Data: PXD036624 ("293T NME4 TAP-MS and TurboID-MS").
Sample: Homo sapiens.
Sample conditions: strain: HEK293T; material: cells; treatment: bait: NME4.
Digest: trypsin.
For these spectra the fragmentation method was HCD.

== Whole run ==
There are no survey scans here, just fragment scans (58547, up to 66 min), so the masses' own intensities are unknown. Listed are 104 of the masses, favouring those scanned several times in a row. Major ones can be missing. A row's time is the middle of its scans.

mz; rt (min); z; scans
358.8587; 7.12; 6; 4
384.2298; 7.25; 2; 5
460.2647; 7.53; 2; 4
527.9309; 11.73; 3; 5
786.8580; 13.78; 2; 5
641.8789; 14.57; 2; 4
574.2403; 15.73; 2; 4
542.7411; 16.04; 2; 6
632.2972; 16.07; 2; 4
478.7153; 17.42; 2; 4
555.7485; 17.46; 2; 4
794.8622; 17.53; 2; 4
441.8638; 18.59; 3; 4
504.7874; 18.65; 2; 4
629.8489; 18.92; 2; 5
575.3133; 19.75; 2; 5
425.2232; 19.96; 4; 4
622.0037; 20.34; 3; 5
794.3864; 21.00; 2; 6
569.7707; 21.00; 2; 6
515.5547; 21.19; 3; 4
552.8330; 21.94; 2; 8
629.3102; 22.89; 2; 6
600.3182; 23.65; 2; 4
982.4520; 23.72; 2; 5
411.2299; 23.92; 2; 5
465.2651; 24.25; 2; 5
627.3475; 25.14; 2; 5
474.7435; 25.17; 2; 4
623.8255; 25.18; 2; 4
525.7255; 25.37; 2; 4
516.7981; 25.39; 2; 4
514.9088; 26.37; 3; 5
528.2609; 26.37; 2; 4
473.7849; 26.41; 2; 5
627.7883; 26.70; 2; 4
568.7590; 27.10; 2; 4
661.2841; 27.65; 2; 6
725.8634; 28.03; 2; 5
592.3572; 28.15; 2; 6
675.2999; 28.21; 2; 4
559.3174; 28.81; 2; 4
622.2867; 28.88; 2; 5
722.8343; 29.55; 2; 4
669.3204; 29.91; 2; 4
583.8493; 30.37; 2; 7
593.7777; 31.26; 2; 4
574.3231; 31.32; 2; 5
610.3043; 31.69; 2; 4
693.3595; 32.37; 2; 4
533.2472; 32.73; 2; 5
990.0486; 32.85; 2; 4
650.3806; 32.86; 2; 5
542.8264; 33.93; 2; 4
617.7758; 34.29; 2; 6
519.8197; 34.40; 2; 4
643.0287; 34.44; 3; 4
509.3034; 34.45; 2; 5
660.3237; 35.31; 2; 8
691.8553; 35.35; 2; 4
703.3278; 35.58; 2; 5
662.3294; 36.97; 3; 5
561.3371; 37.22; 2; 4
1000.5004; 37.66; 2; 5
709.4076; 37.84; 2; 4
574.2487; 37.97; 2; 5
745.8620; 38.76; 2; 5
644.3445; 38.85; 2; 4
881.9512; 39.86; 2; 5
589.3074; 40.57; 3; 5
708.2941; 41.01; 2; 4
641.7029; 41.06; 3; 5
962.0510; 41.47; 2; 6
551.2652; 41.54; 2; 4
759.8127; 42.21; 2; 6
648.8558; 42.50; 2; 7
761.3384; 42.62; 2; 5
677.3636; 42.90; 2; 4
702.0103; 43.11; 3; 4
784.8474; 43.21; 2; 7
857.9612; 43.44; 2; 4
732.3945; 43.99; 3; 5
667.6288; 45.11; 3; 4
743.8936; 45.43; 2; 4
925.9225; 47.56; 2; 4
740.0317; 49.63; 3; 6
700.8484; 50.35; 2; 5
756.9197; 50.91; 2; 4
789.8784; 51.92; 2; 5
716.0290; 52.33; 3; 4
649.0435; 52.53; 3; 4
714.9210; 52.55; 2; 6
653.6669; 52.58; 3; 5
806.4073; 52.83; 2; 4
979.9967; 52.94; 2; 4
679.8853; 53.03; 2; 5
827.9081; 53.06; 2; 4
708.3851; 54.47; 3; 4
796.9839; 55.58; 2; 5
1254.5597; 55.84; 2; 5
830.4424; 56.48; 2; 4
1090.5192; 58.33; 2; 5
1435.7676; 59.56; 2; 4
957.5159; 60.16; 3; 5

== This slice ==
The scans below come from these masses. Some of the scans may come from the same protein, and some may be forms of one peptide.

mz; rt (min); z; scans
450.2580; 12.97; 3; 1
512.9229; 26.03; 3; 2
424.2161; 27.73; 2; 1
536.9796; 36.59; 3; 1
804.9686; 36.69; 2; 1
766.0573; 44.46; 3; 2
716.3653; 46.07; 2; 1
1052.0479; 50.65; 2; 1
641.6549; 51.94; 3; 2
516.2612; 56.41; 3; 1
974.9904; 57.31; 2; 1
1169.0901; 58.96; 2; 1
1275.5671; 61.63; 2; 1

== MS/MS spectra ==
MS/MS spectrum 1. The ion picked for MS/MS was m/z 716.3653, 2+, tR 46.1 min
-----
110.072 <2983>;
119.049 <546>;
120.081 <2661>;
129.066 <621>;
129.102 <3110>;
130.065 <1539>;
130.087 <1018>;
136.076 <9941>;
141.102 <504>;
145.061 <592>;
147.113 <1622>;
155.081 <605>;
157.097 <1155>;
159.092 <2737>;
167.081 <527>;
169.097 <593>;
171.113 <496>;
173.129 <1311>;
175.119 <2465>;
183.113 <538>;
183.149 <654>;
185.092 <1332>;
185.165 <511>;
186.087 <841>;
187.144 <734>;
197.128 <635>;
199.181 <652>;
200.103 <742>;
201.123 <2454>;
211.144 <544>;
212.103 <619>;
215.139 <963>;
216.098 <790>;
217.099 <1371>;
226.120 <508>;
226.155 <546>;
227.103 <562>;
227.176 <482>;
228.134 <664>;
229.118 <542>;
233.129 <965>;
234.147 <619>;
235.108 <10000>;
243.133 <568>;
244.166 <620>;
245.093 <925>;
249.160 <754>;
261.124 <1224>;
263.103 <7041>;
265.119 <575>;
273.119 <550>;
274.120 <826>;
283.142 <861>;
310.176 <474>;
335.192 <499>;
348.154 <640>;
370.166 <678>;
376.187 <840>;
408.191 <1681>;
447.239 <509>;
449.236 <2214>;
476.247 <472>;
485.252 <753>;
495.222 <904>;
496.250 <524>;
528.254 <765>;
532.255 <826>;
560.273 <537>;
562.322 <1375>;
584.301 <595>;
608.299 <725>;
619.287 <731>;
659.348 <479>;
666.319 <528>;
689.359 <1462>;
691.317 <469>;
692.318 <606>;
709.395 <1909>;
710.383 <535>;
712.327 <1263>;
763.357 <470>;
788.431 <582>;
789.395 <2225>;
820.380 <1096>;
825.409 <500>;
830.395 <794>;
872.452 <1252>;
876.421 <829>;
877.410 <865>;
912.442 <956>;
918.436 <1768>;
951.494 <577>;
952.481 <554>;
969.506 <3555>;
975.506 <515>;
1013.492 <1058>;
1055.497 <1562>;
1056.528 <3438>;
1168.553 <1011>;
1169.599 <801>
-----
Candidate: (ac)-GYISPYFINTSK 85% or anything else 15%
Protein: 60 kDa heat shock protein, mitochondrial (HSPD1, P10809)
Assigned peaks:
147.11 y1+
234.15 y2+
335.19 y3+
449.24 y4+
562.32 y5+
709.40 y6+
872.45 y7+
969.51 y8+
485.25 y8++
1056.53 y9+
263.10 b2+
376.19 b3+
560.27 b5+
129.10 y1-H2O+
130.09 y1-NH3+
951.49 y8-H2O+
952.48 y8-NH3+
476.25 y8-H2O++
245.09 b2-H2O+
235.11 a2+
157.10 internal SP-CO
167.08 internal SP-H2O
173.13 internal IS-CO
183.11 internal IS-H2O
185.09 internal SP
201.12 internal IS
216.10 internal NT
228.13 internal IN
233.13 internal PY-CO
261.12 internal PY
348.15 internal SPY
408.19 internal PYF
495.22 internal SPYF
120.08 F immonium
136.08 Y immonium

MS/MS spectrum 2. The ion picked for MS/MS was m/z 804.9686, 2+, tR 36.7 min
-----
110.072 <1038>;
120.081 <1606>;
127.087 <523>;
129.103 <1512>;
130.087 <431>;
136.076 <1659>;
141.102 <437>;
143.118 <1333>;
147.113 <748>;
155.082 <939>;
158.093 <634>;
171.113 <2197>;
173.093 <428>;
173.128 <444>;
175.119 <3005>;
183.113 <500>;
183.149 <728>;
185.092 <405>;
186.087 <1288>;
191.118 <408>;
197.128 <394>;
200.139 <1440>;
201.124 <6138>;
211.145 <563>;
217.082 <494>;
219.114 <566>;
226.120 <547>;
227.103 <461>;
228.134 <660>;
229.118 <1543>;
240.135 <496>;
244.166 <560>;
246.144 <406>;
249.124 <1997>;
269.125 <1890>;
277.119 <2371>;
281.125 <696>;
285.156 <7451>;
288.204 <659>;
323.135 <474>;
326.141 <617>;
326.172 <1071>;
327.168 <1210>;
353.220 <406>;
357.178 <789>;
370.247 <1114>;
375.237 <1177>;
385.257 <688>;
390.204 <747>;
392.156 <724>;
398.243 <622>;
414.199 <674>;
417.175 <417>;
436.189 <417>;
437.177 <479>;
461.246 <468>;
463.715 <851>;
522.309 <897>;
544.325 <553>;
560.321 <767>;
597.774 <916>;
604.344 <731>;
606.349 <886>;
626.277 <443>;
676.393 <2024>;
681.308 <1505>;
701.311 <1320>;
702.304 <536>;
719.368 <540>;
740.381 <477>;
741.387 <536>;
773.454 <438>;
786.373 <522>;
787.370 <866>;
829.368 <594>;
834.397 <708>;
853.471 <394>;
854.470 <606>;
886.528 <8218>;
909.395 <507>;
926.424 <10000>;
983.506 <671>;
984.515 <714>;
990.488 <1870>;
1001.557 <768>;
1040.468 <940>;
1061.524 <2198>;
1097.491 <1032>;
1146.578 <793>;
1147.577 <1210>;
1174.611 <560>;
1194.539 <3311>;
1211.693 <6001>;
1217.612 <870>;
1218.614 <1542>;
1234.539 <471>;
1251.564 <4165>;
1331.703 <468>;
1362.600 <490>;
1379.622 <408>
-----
Candidate: AVNIPLDPLPGHPLR 99%
Protein: Zinc finger CCCH domain-containing protein 4 (ZC3H4, Q9UPT8)
Assigned peaks:
175.12 y1+
288.20 y2+
385.26 y3+
676.39 y6+
886.53 y8+
1001.56 y9+
1211.69 y11+
606.35 y11++
171.11 b2+
285.16 b3+
398.24 b4+
158.09 y1-NH3+
143.12 a2+
370.25 a4+
326.17 internal PLD
110.07 H immonium
Likely co-fragmented peptide: FASEIAGVDDLGTTGR, 2+, precursor 804.90. Ions: b2+ 219.11, y6+ 604.34, y7+ 719.37, y8+ 834.40, y10+ 990.49, y11+ 1061.52, y12+ 1174.61

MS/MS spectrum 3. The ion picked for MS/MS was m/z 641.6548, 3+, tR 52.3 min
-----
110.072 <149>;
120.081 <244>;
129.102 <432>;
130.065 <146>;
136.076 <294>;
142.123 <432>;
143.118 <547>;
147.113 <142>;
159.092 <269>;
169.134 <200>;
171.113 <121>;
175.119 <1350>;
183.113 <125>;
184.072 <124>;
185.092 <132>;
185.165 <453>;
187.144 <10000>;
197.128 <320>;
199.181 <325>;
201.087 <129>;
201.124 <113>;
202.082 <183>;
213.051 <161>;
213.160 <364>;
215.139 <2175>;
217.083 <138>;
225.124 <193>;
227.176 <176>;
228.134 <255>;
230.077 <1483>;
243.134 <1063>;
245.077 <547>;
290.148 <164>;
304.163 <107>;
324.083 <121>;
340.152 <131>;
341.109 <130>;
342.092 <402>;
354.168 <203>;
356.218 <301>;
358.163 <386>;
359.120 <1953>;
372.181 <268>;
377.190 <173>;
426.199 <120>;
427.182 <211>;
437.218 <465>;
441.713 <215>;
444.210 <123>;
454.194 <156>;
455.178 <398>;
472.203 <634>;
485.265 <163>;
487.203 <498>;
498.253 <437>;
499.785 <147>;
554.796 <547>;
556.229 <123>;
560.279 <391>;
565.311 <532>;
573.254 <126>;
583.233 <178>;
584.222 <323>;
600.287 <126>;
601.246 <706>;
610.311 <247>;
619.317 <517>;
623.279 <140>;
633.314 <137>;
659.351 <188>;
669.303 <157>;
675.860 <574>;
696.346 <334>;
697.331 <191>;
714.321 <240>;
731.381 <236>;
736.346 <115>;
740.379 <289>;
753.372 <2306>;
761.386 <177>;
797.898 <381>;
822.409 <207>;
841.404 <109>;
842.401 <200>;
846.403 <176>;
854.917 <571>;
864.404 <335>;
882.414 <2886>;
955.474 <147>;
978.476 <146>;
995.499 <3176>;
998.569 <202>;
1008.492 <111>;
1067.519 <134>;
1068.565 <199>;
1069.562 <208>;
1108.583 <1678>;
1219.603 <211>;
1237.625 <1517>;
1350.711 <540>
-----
Candidate: TLNDELEIIEGMKFDR 99%
Protein: 60 kDa heat shock protein, mitochondrial (HSPD1, P10809)
Assigned peaks:
175.12 y1+
290.15 y2+
437.22 y3+
565.31 y4+
696.35 y5+
753.37 y6+
377.19 y6++
882.41 y7+
441.71 y7++
995.50 y8+
498.25 y8++
1108.58 y9+
554.80 y9++
1237.63 y10+
619.32 y10++
1350.71 y11+
675.86 y11++
740.38 y12++
797.90 y13++
854.92 y14++
215.14 b2+
444.21 b4+
573.25 b5+
736.35 y6-NH3+
864.40 y7-H2O+
978.48 y8-NH3+
610.31 y10-H2O++
731.38 y12-H2O++
846.40 y14-NH3++
197.13 b2-H2O+
426.20 b4-H2O+
427.18 b4-NH3+
556.23 b5-NH3+
669.30 b6-NH3+
187.14 a2+
199.18 internal II-CO
202.08 internal ND-CO
217.08 internal DE-CO
225.12 internal EL-H2O
227.18 internal II
228.13 internal LN
230.08 internal ND
243.13 internal EL
245.08 internal DE
340.15 internal DEL-H2O
341.11 internal NDE-H2O
356.22 internal LEI
358.16 internal DEL
359.12 internal NDE
472.20 internal LNDE
485.27 internal ELEI
487.20 internal DELE
120.08 F immonium

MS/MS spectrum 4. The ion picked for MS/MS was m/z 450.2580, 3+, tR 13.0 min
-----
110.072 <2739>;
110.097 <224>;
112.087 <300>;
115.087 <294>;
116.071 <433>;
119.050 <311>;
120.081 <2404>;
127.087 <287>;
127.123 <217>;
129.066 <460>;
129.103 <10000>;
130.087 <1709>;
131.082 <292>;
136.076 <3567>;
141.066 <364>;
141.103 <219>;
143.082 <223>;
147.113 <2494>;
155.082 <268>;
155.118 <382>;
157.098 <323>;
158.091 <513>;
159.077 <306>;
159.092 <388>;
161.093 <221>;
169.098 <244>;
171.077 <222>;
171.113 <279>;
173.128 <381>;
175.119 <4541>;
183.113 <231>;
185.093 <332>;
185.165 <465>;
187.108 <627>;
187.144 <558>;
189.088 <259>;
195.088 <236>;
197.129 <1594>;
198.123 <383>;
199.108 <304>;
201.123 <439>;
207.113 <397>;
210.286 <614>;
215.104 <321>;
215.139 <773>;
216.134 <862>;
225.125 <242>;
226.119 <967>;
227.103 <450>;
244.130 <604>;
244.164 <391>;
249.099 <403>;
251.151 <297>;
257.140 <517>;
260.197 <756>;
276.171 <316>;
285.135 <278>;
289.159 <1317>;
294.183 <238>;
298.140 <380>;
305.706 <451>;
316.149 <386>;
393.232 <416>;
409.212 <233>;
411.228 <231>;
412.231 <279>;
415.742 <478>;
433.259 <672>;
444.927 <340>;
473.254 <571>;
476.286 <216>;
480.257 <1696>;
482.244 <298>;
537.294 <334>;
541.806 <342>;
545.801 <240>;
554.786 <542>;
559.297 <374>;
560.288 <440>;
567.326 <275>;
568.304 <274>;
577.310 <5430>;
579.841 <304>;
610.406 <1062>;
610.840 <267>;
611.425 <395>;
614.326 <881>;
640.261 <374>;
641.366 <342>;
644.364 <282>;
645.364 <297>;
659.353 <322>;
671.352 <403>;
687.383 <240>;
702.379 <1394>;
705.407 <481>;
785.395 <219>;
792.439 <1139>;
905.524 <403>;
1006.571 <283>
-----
Candidate: KDVTLSKPSFAR 99%
Protein: Zinc finger CCCH domain-containing protein 4 (ZC3H4, Q9UPT8)
Assigned peaks:
175.12 y1+
480.26 y4+
577.31 y5+
289.16 y5++
705.41 y6+
792.44 y7+
905.52 y8+
1006.57 y9+
610.84 y11++
244.13 b2+
644.36 b6+
158.09 y1-NH3+
559.30 y5-H2O+
560.29 y5-NH3+
226.12 b2-H2O+
227.10 b2-NH3+
216.13 a2+
298.14 internal DVT-H2O
316.15 internal DVT
112.09 R-NH3 immonium
120.08 F immonium

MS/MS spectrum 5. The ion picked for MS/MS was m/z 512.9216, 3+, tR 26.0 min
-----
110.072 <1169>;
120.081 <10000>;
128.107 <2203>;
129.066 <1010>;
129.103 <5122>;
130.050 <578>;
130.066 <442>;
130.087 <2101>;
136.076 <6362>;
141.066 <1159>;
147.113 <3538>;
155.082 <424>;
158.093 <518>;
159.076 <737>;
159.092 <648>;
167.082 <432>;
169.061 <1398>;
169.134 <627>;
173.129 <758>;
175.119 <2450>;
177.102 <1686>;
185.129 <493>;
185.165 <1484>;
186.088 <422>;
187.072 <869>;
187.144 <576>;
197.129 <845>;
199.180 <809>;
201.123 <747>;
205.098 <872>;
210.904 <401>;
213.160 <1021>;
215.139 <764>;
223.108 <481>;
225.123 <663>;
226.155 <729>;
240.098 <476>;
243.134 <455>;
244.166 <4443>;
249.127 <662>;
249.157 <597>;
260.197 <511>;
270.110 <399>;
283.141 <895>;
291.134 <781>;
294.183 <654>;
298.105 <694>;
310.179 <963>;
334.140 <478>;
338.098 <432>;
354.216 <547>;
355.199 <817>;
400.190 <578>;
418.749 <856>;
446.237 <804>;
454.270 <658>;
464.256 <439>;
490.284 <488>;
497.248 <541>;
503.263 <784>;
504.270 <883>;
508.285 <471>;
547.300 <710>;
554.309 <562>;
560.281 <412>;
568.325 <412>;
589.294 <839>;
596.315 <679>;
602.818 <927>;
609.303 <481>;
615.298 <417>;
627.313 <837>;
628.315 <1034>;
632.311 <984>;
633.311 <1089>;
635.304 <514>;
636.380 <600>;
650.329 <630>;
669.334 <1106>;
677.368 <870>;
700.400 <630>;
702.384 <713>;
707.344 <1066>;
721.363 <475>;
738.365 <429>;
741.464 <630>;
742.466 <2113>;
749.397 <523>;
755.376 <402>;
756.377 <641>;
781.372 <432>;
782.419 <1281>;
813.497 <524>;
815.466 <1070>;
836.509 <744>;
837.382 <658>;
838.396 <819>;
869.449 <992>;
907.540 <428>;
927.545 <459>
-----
Candidate: EGEQDAASLKDVFK 99%
Protein: Zinc finger CCCH domain-containing protein 4 (ZC3H4, Q9UPT8)
Assigned peaks:
147.11 y1+
294.18 y2+
197.13 y3++
508.29 y4+
636.38 y5+
418.75 y7++
907.54 y8+
454.27 y8++
547.30 y10++
187.07 b2+
129.10 y1-H2O+
130.09 y1-NH3+
310.18 y5-NH3++
602.82 y11-NH3++
169.06 b2-H2O+
298.11 b3-H2O+
159.08 a2+
120.08 F immonium

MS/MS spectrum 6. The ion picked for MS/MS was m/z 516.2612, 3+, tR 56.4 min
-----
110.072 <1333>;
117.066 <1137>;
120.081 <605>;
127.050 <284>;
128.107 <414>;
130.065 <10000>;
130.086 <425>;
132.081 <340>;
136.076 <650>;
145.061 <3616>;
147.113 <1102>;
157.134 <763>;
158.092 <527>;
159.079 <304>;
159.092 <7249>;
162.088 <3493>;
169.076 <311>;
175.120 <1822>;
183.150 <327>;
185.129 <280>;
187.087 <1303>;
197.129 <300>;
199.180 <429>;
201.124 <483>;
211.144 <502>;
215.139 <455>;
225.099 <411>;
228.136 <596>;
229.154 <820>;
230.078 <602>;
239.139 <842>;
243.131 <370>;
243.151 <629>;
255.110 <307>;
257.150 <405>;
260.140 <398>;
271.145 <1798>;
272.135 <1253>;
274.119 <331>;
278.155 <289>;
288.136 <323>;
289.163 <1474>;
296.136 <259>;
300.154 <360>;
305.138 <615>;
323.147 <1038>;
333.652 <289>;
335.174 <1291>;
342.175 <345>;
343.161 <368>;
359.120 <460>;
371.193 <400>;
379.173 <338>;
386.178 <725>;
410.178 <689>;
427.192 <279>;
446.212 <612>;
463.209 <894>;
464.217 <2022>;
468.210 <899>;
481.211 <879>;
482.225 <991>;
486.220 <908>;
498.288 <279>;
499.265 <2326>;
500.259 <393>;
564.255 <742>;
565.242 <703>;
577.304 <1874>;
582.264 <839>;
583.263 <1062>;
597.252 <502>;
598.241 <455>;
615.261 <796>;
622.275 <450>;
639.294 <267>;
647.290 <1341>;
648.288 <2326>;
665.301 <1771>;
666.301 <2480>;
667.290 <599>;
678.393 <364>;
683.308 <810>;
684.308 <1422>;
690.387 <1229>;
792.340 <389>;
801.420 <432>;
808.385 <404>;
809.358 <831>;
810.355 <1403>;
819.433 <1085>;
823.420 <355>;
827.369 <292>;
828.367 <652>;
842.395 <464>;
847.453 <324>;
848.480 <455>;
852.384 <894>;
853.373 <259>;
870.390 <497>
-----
Candidate: (ac)-TLNDELEIIEGMK 85% or anything else 15%
Protein: 60 kDa heat shock protein, mitochondrial (HSPD1, P10809)
Assigned peaks:
147.11 y1+
278.16 y2+
335.17 y3+
464.22 y4+
577.30 y5+
690.39 y6+
819.43 y7+
257.15 b2+
371.19 b3+
486.22 b4+
615.26 b5+
130.09 y1-NH3+
446.21 y4-H2O+
801.42 y7-H2O+
239.14 b2-H2O+
468.21 b4-H2O+
597.25 b5-H2O+
598.24 b5-NH3+
229.15 a2+

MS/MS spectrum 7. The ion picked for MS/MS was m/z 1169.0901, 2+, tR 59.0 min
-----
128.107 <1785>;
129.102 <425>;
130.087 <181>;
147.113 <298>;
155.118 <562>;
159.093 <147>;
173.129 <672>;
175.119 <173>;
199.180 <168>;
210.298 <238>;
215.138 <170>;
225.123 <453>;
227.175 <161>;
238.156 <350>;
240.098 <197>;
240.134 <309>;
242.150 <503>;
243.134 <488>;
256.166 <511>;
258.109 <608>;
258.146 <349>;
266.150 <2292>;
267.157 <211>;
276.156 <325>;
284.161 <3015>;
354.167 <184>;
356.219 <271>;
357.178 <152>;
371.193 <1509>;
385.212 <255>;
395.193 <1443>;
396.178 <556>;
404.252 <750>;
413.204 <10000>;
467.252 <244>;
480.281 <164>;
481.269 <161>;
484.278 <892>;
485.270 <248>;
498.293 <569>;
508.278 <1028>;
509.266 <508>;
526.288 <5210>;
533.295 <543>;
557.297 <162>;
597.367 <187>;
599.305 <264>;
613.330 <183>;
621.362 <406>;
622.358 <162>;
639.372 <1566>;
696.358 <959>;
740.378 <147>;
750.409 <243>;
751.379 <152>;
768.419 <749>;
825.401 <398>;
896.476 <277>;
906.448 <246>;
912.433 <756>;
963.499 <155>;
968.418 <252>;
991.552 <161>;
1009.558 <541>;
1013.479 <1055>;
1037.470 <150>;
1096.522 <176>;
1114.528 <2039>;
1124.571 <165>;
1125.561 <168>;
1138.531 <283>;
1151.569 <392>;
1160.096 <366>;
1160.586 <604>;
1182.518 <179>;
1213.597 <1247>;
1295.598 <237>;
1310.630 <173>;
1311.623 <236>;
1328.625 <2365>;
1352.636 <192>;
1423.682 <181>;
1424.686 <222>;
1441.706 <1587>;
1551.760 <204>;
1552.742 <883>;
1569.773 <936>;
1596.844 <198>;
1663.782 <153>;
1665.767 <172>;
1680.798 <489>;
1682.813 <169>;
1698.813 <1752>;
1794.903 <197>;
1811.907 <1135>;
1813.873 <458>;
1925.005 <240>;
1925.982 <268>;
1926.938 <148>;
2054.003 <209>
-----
Candidate: (ac)-IQEIIEQLDVTTSEYEKEK 65% or anything else 35%
Protein: 60 kDa heat shock protein, mitochondrial (HSPD1, P10809), if the peptide is right
Assigned peaks:
147.11 y1+
276.16 y2+
404.25 y3+
533.30 y4+
696.36 y5+
825.40 y6+
912.43 y7+
1013.48 y8+
1114.53 y9+
1213.60 y10+
1328.63 y11+
1441.71 y12+
1569.77 y13+
1698.81 y14+
1811.91 y15+
906.45 y15++
284.16 b2+
413.20 b3+
526.29 b4+
639.37 b5+
768.42 b6+
896.48 b7+
1009.56 b8+
129.10 y1-H2O+
130.09 y1-NH3+
258.15 y2-H2O+
1096.52 y9-H2O+
1424.69 y12-NH3+
1551.76 y13-H2O+
1552.74 y13-NH3+
1680.80 y14-H2O+
266.15 b2-H2O+
395.19 b3-H2O+
396.18 b3-NH3+
508.28 b4-H2O+
509.27 b4-NH3+
621.36 b5-H2O+
750.41 b6-H2O+
991.55 b8-H2O+
128.11 a1+
256.17 a2+
385.21 a3+
498.29 a4+
1160.10 parent-H2O++
1160.59 parent-NH3++
199.18 internal II-CO
215.14 internal EI-CO
225.12 internal EI-H2O
227.18 internal II
240.10 internal QE-H2O
242.15 internal QL
243.13 internal EI
258.11 internal QE
356.22 internal EII
357.18 internal QLD
371.19 internal QEI
484.28 internal QEII

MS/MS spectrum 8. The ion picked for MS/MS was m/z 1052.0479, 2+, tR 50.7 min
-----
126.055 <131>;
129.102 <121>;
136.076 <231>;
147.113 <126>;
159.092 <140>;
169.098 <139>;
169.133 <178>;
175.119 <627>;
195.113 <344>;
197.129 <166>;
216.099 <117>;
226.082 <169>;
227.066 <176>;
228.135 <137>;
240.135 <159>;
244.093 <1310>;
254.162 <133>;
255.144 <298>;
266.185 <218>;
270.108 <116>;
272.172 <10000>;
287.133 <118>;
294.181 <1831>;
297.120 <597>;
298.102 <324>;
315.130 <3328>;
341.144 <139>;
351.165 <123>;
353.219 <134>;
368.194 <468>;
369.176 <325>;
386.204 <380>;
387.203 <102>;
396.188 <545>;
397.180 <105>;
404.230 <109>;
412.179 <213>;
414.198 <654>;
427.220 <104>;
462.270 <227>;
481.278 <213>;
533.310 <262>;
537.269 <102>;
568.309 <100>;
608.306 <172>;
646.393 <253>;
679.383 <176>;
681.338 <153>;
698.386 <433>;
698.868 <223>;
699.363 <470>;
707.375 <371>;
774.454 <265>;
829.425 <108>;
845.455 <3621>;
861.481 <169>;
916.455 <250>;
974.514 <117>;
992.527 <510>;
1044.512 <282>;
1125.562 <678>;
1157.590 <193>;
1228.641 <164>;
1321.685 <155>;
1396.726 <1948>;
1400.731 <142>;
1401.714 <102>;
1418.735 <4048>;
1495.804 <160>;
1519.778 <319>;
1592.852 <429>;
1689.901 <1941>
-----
Candidate: QDAVPPVPAALQSMPTLDPR 99%
Protein: Zinc finger CCCH domain-containing protein 4 (ZC3H4, Q9UPT8)
Assigned peaks:
175.12 y1+
272.17 y2+
387.20 y3+
698.39 y6+
829.43 y7+
916.46 y8+
1044.51 y9+
1157.59 y10+
1228.64 y11+
1396.73 y13+
698.87 y13++
1495.80 y14+
1592.85 y15+
1689.90 y16+
845.46 y16++
244.09 b2+
315.13 b3+
414.20 b4+
608.31 b6+
707.38 b7+
254.16 y2-H2O+
255.14 y2-NH3+
226.08 b2-H2O+
227.07 b2-NH3+
297.12 b3-H2O+
298.10 b3-NH3+
396.19 b4-H2O+
216.10 a2+
287.13 a3+
386.20 a4+
679.38 a7+
169.10 internal PA
169.13 internal VP-CO
195.11 internal PP
197.13 internal VP
240.14 internal PAA
294.18 internal VPP
353.22 internal PAAL
427.22 internal PTLD
462.27 internal PPVPA
481.28 internal PAALQ
533.31 internal PPVPAA
568.31 internal PAALQS

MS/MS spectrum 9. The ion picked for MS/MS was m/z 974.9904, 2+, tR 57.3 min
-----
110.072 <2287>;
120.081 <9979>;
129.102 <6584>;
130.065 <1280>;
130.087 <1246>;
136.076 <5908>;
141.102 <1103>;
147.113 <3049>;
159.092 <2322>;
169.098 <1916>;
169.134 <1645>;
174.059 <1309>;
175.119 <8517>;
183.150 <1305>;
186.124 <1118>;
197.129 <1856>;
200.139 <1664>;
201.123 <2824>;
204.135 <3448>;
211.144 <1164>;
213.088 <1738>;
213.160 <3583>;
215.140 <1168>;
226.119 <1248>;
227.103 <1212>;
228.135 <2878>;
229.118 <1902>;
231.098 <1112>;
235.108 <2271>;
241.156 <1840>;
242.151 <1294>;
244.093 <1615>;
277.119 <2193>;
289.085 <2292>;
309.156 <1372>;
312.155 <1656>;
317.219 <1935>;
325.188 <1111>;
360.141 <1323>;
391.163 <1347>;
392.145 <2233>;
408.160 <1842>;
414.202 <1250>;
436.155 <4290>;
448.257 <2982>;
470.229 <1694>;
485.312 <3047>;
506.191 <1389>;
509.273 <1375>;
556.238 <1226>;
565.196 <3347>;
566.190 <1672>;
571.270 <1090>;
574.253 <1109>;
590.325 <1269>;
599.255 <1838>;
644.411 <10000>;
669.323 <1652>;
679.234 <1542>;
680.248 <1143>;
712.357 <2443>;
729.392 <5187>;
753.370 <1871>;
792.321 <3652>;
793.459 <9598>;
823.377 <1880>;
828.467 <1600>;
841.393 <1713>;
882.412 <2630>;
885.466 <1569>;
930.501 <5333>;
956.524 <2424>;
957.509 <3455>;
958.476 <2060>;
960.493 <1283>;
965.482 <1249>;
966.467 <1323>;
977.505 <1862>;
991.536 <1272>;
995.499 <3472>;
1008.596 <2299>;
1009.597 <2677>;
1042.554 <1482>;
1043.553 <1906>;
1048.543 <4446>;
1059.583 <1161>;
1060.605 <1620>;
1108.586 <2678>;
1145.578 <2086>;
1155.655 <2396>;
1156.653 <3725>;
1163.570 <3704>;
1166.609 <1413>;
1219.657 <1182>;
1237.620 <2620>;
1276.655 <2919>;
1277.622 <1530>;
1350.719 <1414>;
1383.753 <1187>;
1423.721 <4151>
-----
Candidate: (+26)-TLNDELEIIEGMKFDR 30% or anything else 70%
Protein: 60 kDa heat shock protein, mitochondrial (HSPD1, P10809), if the peptide is right
Assigned peaks:
175.12 y1+
753.37 y6+
882.41 y7+
995.50 y8+
1108.59 y9+
1237.62 y10+
1350.72 y11+
241.16 b2+
470.23 b4+
599.26 b5+
712.36 b6+
841.39 b7+
977.51 y8-H2O+
823.38 b7-H2O+
213.16 a2+
571.27 a5+
966.47 parent-NH3++
120.08 F immonium

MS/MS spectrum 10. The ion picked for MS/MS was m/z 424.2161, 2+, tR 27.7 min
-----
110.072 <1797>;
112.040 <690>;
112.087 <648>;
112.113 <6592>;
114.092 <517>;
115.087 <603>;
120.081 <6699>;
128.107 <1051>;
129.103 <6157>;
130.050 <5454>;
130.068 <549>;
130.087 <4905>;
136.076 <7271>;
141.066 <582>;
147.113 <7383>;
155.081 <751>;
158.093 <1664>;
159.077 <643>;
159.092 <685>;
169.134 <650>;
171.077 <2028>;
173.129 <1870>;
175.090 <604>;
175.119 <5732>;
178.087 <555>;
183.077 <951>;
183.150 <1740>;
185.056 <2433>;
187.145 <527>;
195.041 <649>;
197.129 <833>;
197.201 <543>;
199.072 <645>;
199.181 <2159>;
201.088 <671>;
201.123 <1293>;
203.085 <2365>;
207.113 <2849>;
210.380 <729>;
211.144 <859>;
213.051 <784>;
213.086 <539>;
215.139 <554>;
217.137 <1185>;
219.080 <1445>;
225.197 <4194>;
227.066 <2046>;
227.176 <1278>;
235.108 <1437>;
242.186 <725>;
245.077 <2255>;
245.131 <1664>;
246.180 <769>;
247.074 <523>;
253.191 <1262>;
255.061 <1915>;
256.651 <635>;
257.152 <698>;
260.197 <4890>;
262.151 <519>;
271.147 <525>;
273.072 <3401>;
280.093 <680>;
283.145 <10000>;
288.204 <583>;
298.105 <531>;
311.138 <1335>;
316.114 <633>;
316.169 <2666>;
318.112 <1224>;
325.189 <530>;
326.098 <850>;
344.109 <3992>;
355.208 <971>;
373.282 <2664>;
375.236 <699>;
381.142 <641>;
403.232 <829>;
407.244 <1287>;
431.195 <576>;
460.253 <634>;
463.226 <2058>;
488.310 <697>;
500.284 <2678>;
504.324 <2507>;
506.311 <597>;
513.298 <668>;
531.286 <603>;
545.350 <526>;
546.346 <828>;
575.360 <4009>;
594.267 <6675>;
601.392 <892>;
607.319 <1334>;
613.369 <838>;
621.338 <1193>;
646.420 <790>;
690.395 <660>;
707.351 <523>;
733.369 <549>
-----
Candidate: (ac)-DDAMLLK 85% or anything else 15%
Protein: 60 kDa heat shock protein, mitochondrial (HSPD1, P10809)
Assigned peaks:
147.11 y1+
260.20 y2+
373.28 y3+
504.32 y4+
575.36 y5+
690.40 y6+
273.07 b2+
344.11 b3+
129.10 y1-H2O+
130.09 y1-NH3+
242.19 y2-H2O+
255.06 b2-H2O+
326.10 b3-H2O+
130.05 a1+
245.08 a2+
316.11 a3+
316.17 internal AML
318.11 internal DAM
431.20 internal DAML

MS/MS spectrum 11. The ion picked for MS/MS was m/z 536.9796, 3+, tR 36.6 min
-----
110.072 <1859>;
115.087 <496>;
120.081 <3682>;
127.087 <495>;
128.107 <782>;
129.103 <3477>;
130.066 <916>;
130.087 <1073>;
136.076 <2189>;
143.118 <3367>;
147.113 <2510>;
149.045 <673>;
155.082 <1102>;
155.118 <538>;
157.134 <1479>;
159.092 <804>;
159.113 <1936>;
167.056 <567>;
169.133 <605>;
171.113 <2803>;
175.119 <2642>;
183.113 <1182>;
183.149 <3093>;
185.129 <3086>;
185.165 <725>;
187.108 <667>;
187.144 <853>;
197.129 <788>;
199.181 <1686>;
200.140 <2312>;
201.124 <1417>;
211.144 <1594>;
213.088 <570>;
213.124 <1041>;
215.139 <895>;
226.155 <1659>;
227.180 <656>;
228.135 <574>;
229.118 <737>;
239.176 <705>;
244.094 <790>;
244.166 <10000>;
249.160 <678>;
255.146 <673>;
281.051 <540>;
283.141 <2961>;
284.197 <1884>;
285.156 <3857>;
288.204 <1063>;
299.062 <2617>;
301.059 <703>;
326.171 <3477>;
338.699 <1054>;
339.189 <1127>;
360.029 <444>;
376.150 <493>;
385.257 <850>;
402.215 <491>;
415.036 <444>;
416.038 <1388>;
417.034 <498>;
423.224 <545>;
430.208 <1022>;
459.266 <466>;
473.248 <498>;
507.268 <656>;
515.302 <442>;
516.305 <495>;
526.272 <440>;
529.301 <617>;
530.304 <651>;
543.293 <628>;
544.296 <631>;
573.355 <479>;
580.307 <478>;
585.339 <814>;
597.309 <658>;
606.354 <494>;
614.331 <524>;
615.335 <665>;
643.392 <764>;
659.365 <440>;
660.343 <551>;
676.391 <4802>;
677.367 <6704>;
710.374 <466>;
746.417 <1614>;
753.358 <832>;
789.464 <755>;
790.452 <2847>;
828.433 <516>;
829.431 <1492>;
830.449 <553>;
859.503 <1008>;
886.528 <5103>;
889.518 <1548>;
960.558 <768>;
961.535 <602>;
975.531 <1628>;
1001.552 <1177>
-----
Same neutral mass as scan 2, at another charge and at about the same time. Recurring here: that scan's b3+, y1+, y2+, y3+, y6+, y8+, y9+ and y11++.
Candidate: AVNIPLDPLPGHPLR 99%
Protein: Zinc finger CCCH domain-containing protein 4 (ZC3H4, Q9UPT8)
Assigned peaks:
175.12 y1+
288.20 y2+
385.26 y3+
676.39 y6+
338.70 y6++
886.53 y8+
1001.55 y9+
606.35 y11++
171.11 b2+
285.16 b3+
659.37 y6-NH3+
143.12 a2+
326.17 internal PLD
423.22 internal PLDP
110.07 H immonium
Likely co-fragmented peptide: LAVLPYELR, 2+, precursor 537.32. Ions: b2+ 185.13, b3+ 284.20, y4+ 580.31, y5+ 677.37, y6+ 790.45, y7+ 889.52, y8+ 960.56

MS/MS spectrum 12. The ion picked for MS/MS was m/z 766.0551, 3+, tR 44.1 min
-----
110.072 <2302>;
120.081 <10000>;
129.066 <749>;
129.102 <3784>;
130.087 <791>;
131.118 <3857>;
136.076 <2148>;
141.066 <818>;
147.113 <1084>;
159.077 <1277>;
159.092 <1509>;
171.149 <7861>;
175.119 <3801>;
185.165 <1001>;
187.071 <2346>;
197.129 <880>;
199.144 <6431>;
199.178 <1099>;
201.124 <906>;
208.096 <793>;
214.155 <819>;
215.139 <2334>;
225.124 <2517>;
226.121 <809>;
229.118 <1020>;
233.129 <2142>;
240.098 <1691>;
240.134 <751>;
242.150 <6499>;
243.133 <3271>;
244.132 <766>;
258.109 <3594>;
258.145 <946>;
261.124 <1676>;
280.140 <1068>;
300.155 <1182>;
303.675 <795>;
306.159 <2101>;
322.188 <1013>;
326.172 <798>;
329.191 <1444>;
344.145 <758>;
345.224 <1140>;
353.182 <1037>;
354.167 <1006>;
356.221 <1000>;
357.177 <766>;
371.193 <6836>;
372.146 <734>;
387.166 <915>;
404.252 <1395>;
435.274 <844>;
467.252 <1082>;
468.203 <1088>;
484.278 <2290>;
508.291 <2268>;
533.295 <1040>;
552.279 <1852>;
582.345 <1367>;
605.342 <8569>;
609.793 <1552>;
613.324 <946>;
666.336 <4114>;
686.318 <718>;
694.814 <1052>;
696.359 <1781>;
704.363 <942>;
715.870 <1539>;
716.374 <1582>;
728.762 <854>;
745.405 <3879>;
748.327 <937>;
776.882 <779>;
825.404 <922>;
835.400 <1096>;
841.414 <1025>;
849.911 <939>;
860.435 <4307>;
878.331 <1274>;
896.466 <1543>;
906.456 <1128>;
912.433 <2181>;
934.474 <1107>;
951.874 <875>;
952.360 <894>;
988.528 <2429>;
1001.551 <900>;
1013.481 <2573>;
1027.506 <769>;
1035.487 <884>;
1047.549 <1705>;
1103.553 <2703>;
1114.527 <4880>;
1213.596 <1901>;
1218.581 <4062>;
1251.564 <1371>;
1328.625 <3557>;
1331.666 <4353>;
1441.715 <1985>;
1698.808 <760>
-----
Candidate: IQEIIEQLDVTTSEYEKEK selected as M+1 90%
Protein: 60 kDa heat shock protein, mitochondrial (HSPD1, P10809)
Assigned peaks:
147.11 y1+
404.25 y3+
533.30 y4+
696.36 y5+
825.40 y6+
912.43 y7+
1013.48 y8+
1114.53 y9+
1213.60 y10+
1328.63 y11+
1441.72 y12+
1698.81 y14+
849.91 y14++
906.46 y15++
1027.51 y17++
242.15 b2+
371.19 b3+
484.28 b4+
129.10 y1-H2O+
130.09 y1-NH3+
258.15 y2-H2O+
776.88 y13-NH3++
225.12 b2-NH3+
353.18 b3-H2O+
354.17 b3-NH3+
467.25 b4-NH3+
214.16 a2+
356.22 internal EII
357.18 internal QLD
136.08 Y immonium

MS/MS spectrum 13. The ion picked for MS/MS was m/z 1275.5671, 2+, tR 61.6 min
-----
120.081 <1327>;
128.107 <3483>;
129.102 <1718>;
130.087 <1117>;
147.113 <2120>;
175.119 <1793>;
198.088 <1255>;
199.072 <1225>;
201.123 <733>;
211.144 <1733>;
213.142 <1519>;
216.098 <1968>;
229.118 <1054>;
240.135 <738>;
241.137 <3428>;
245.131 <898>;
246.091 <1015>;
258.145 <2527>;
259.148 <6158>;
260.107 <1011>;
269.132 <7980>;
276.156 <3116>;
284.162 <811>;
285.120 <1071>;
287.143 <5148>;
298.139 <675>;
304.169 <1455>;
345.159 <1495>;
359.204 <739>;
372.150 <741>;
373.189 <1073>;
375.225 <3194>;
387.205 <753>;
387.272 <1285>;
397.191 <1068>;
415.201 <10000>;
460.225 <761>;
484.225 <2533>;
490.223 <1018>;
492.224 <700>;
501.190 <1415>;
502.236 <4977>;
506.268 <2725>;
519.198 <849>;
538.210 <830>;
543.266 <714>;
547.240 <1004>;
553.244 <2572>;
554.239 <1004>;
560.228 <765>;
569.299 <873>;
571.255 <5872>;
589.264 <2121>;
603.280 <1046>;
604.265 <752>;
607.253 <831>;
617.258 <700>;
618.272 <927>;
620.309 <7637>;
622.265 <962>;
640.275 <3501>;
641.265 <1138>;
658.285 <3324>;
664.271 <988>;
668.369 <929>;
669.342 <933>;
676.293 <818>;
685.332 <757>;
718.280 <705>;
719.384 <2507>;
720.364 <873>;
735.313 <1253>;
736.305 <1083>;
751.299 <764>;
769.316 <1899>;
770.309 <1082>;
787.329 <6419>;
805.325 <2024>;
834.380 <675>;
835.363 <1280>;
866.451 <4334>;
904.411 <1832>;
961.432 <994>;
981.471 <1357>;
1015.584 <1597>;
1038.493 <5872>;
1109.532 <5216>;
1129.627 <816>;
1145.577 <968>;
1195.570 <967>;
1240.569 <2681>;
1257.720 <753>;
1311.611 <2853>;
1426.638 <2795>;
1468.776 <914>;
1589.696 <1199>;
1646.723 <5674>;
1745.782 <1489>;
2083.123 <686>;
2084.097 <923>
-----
Candidate: (+26)-IM(ox)QSSSEVGYDAMAGDFVNMVEK 90%
Protein: 60 kDa heat shock protein, mitochondrial (HSPD1, P10809)
Assigned peaks:
147.11 y1+
276.16 y2+
375.23 y3+
506.27 y4+
620.31 y5+
719.38 y6+
866.45 y7+
981.47 y8+
1038.49 y9+
1109.53 y10+
1240.57 y11+
1311.61 y12+
1426.64 y13+
1589.70 y14+
1646.72 y15+
1745.78 y16+
287.14 b2+
415.20 b3+
502.24 b4+
589.26 b5+
676.29 b6+
904.41 b8+
961.43 b9+
129.10 y1-H2O+
130.09 y1-NH3+
258.15 y2-H2O+
603.28 y5-NH3+
269.13 b2-H2O+
397.19 b3-H2O+
484.23 b4-H2O+
571.26 b5-H2O+
658.29 b6-H2O+
787.33 b7-H2O+
259.15 a2+
387.21 a3+
198.09 internal QS-H2O
201.12 internal EV-CO
216.10 internal QS
229.12 internal EV
246.09 internal NM
260.11 internal MAG
345.16 internal VNM
120.08 F immonium

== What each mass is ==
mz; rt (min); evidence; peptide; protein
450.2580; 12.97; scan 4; KDVTLSKPSFAR; ZC3H4
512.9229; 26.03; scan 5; EGEQDAASLKDVFK; ZC3H4
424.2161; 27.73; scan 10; (ac)-DDAMLLK; HSPD1
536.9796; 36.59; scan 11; AVNIPLDPLPGHPLR; ZC3H4
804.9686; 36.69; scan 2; AVNIPLDPLPGHPLR; ZC3H4
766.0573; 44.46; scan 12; IQEIIEQLDVTTSEYEKEK selected as M+1; HSPD1
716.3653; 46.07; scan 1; (ac)-GYISPYFINTSK; HSPD1
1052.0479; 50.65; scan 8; QDAVPPVPAALQSMPTLDPR; ZC3H4
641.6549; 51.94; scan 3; TLNDELEIIEGMKFDR; HSPD1
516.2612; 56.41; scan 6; (ac)-TLNDELEIIEGMK; HSPD1
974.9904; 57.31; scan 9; (+26)-TLNDELEIIEGMKFDR (only a guess); HSPD1, if the peptide is right
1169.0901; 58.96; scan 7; (ac)-IQEIIEQLDVTTSEYEKEK (uncertain); HSPD1, if the peptide is right
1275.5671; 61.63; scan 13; (+26)-IM(ox)QSSSEVGYDAMAGDFVNMVEK; HSPD1

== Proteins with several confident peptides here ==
- Scans 1, 3, 6, 10, 12 and 13: 6 peptides of 60 kDa heat shock protein, mitochondrial (HSPD1, P10809). These scans cover residues 206-233, 353-359, 371-389 and 494-516 of its 573 residues. Scans 7 and 9 may belong here too.
- Scans 2, 4, 5, 8 and 11: 4 peptides of Zinc finger CCCH domain-containing protein 4 (ZC3H4, Q9UPT8). These scans cover residues 936-950, 964-975, 992-1011 and 1279-1292 of its 1303 residues.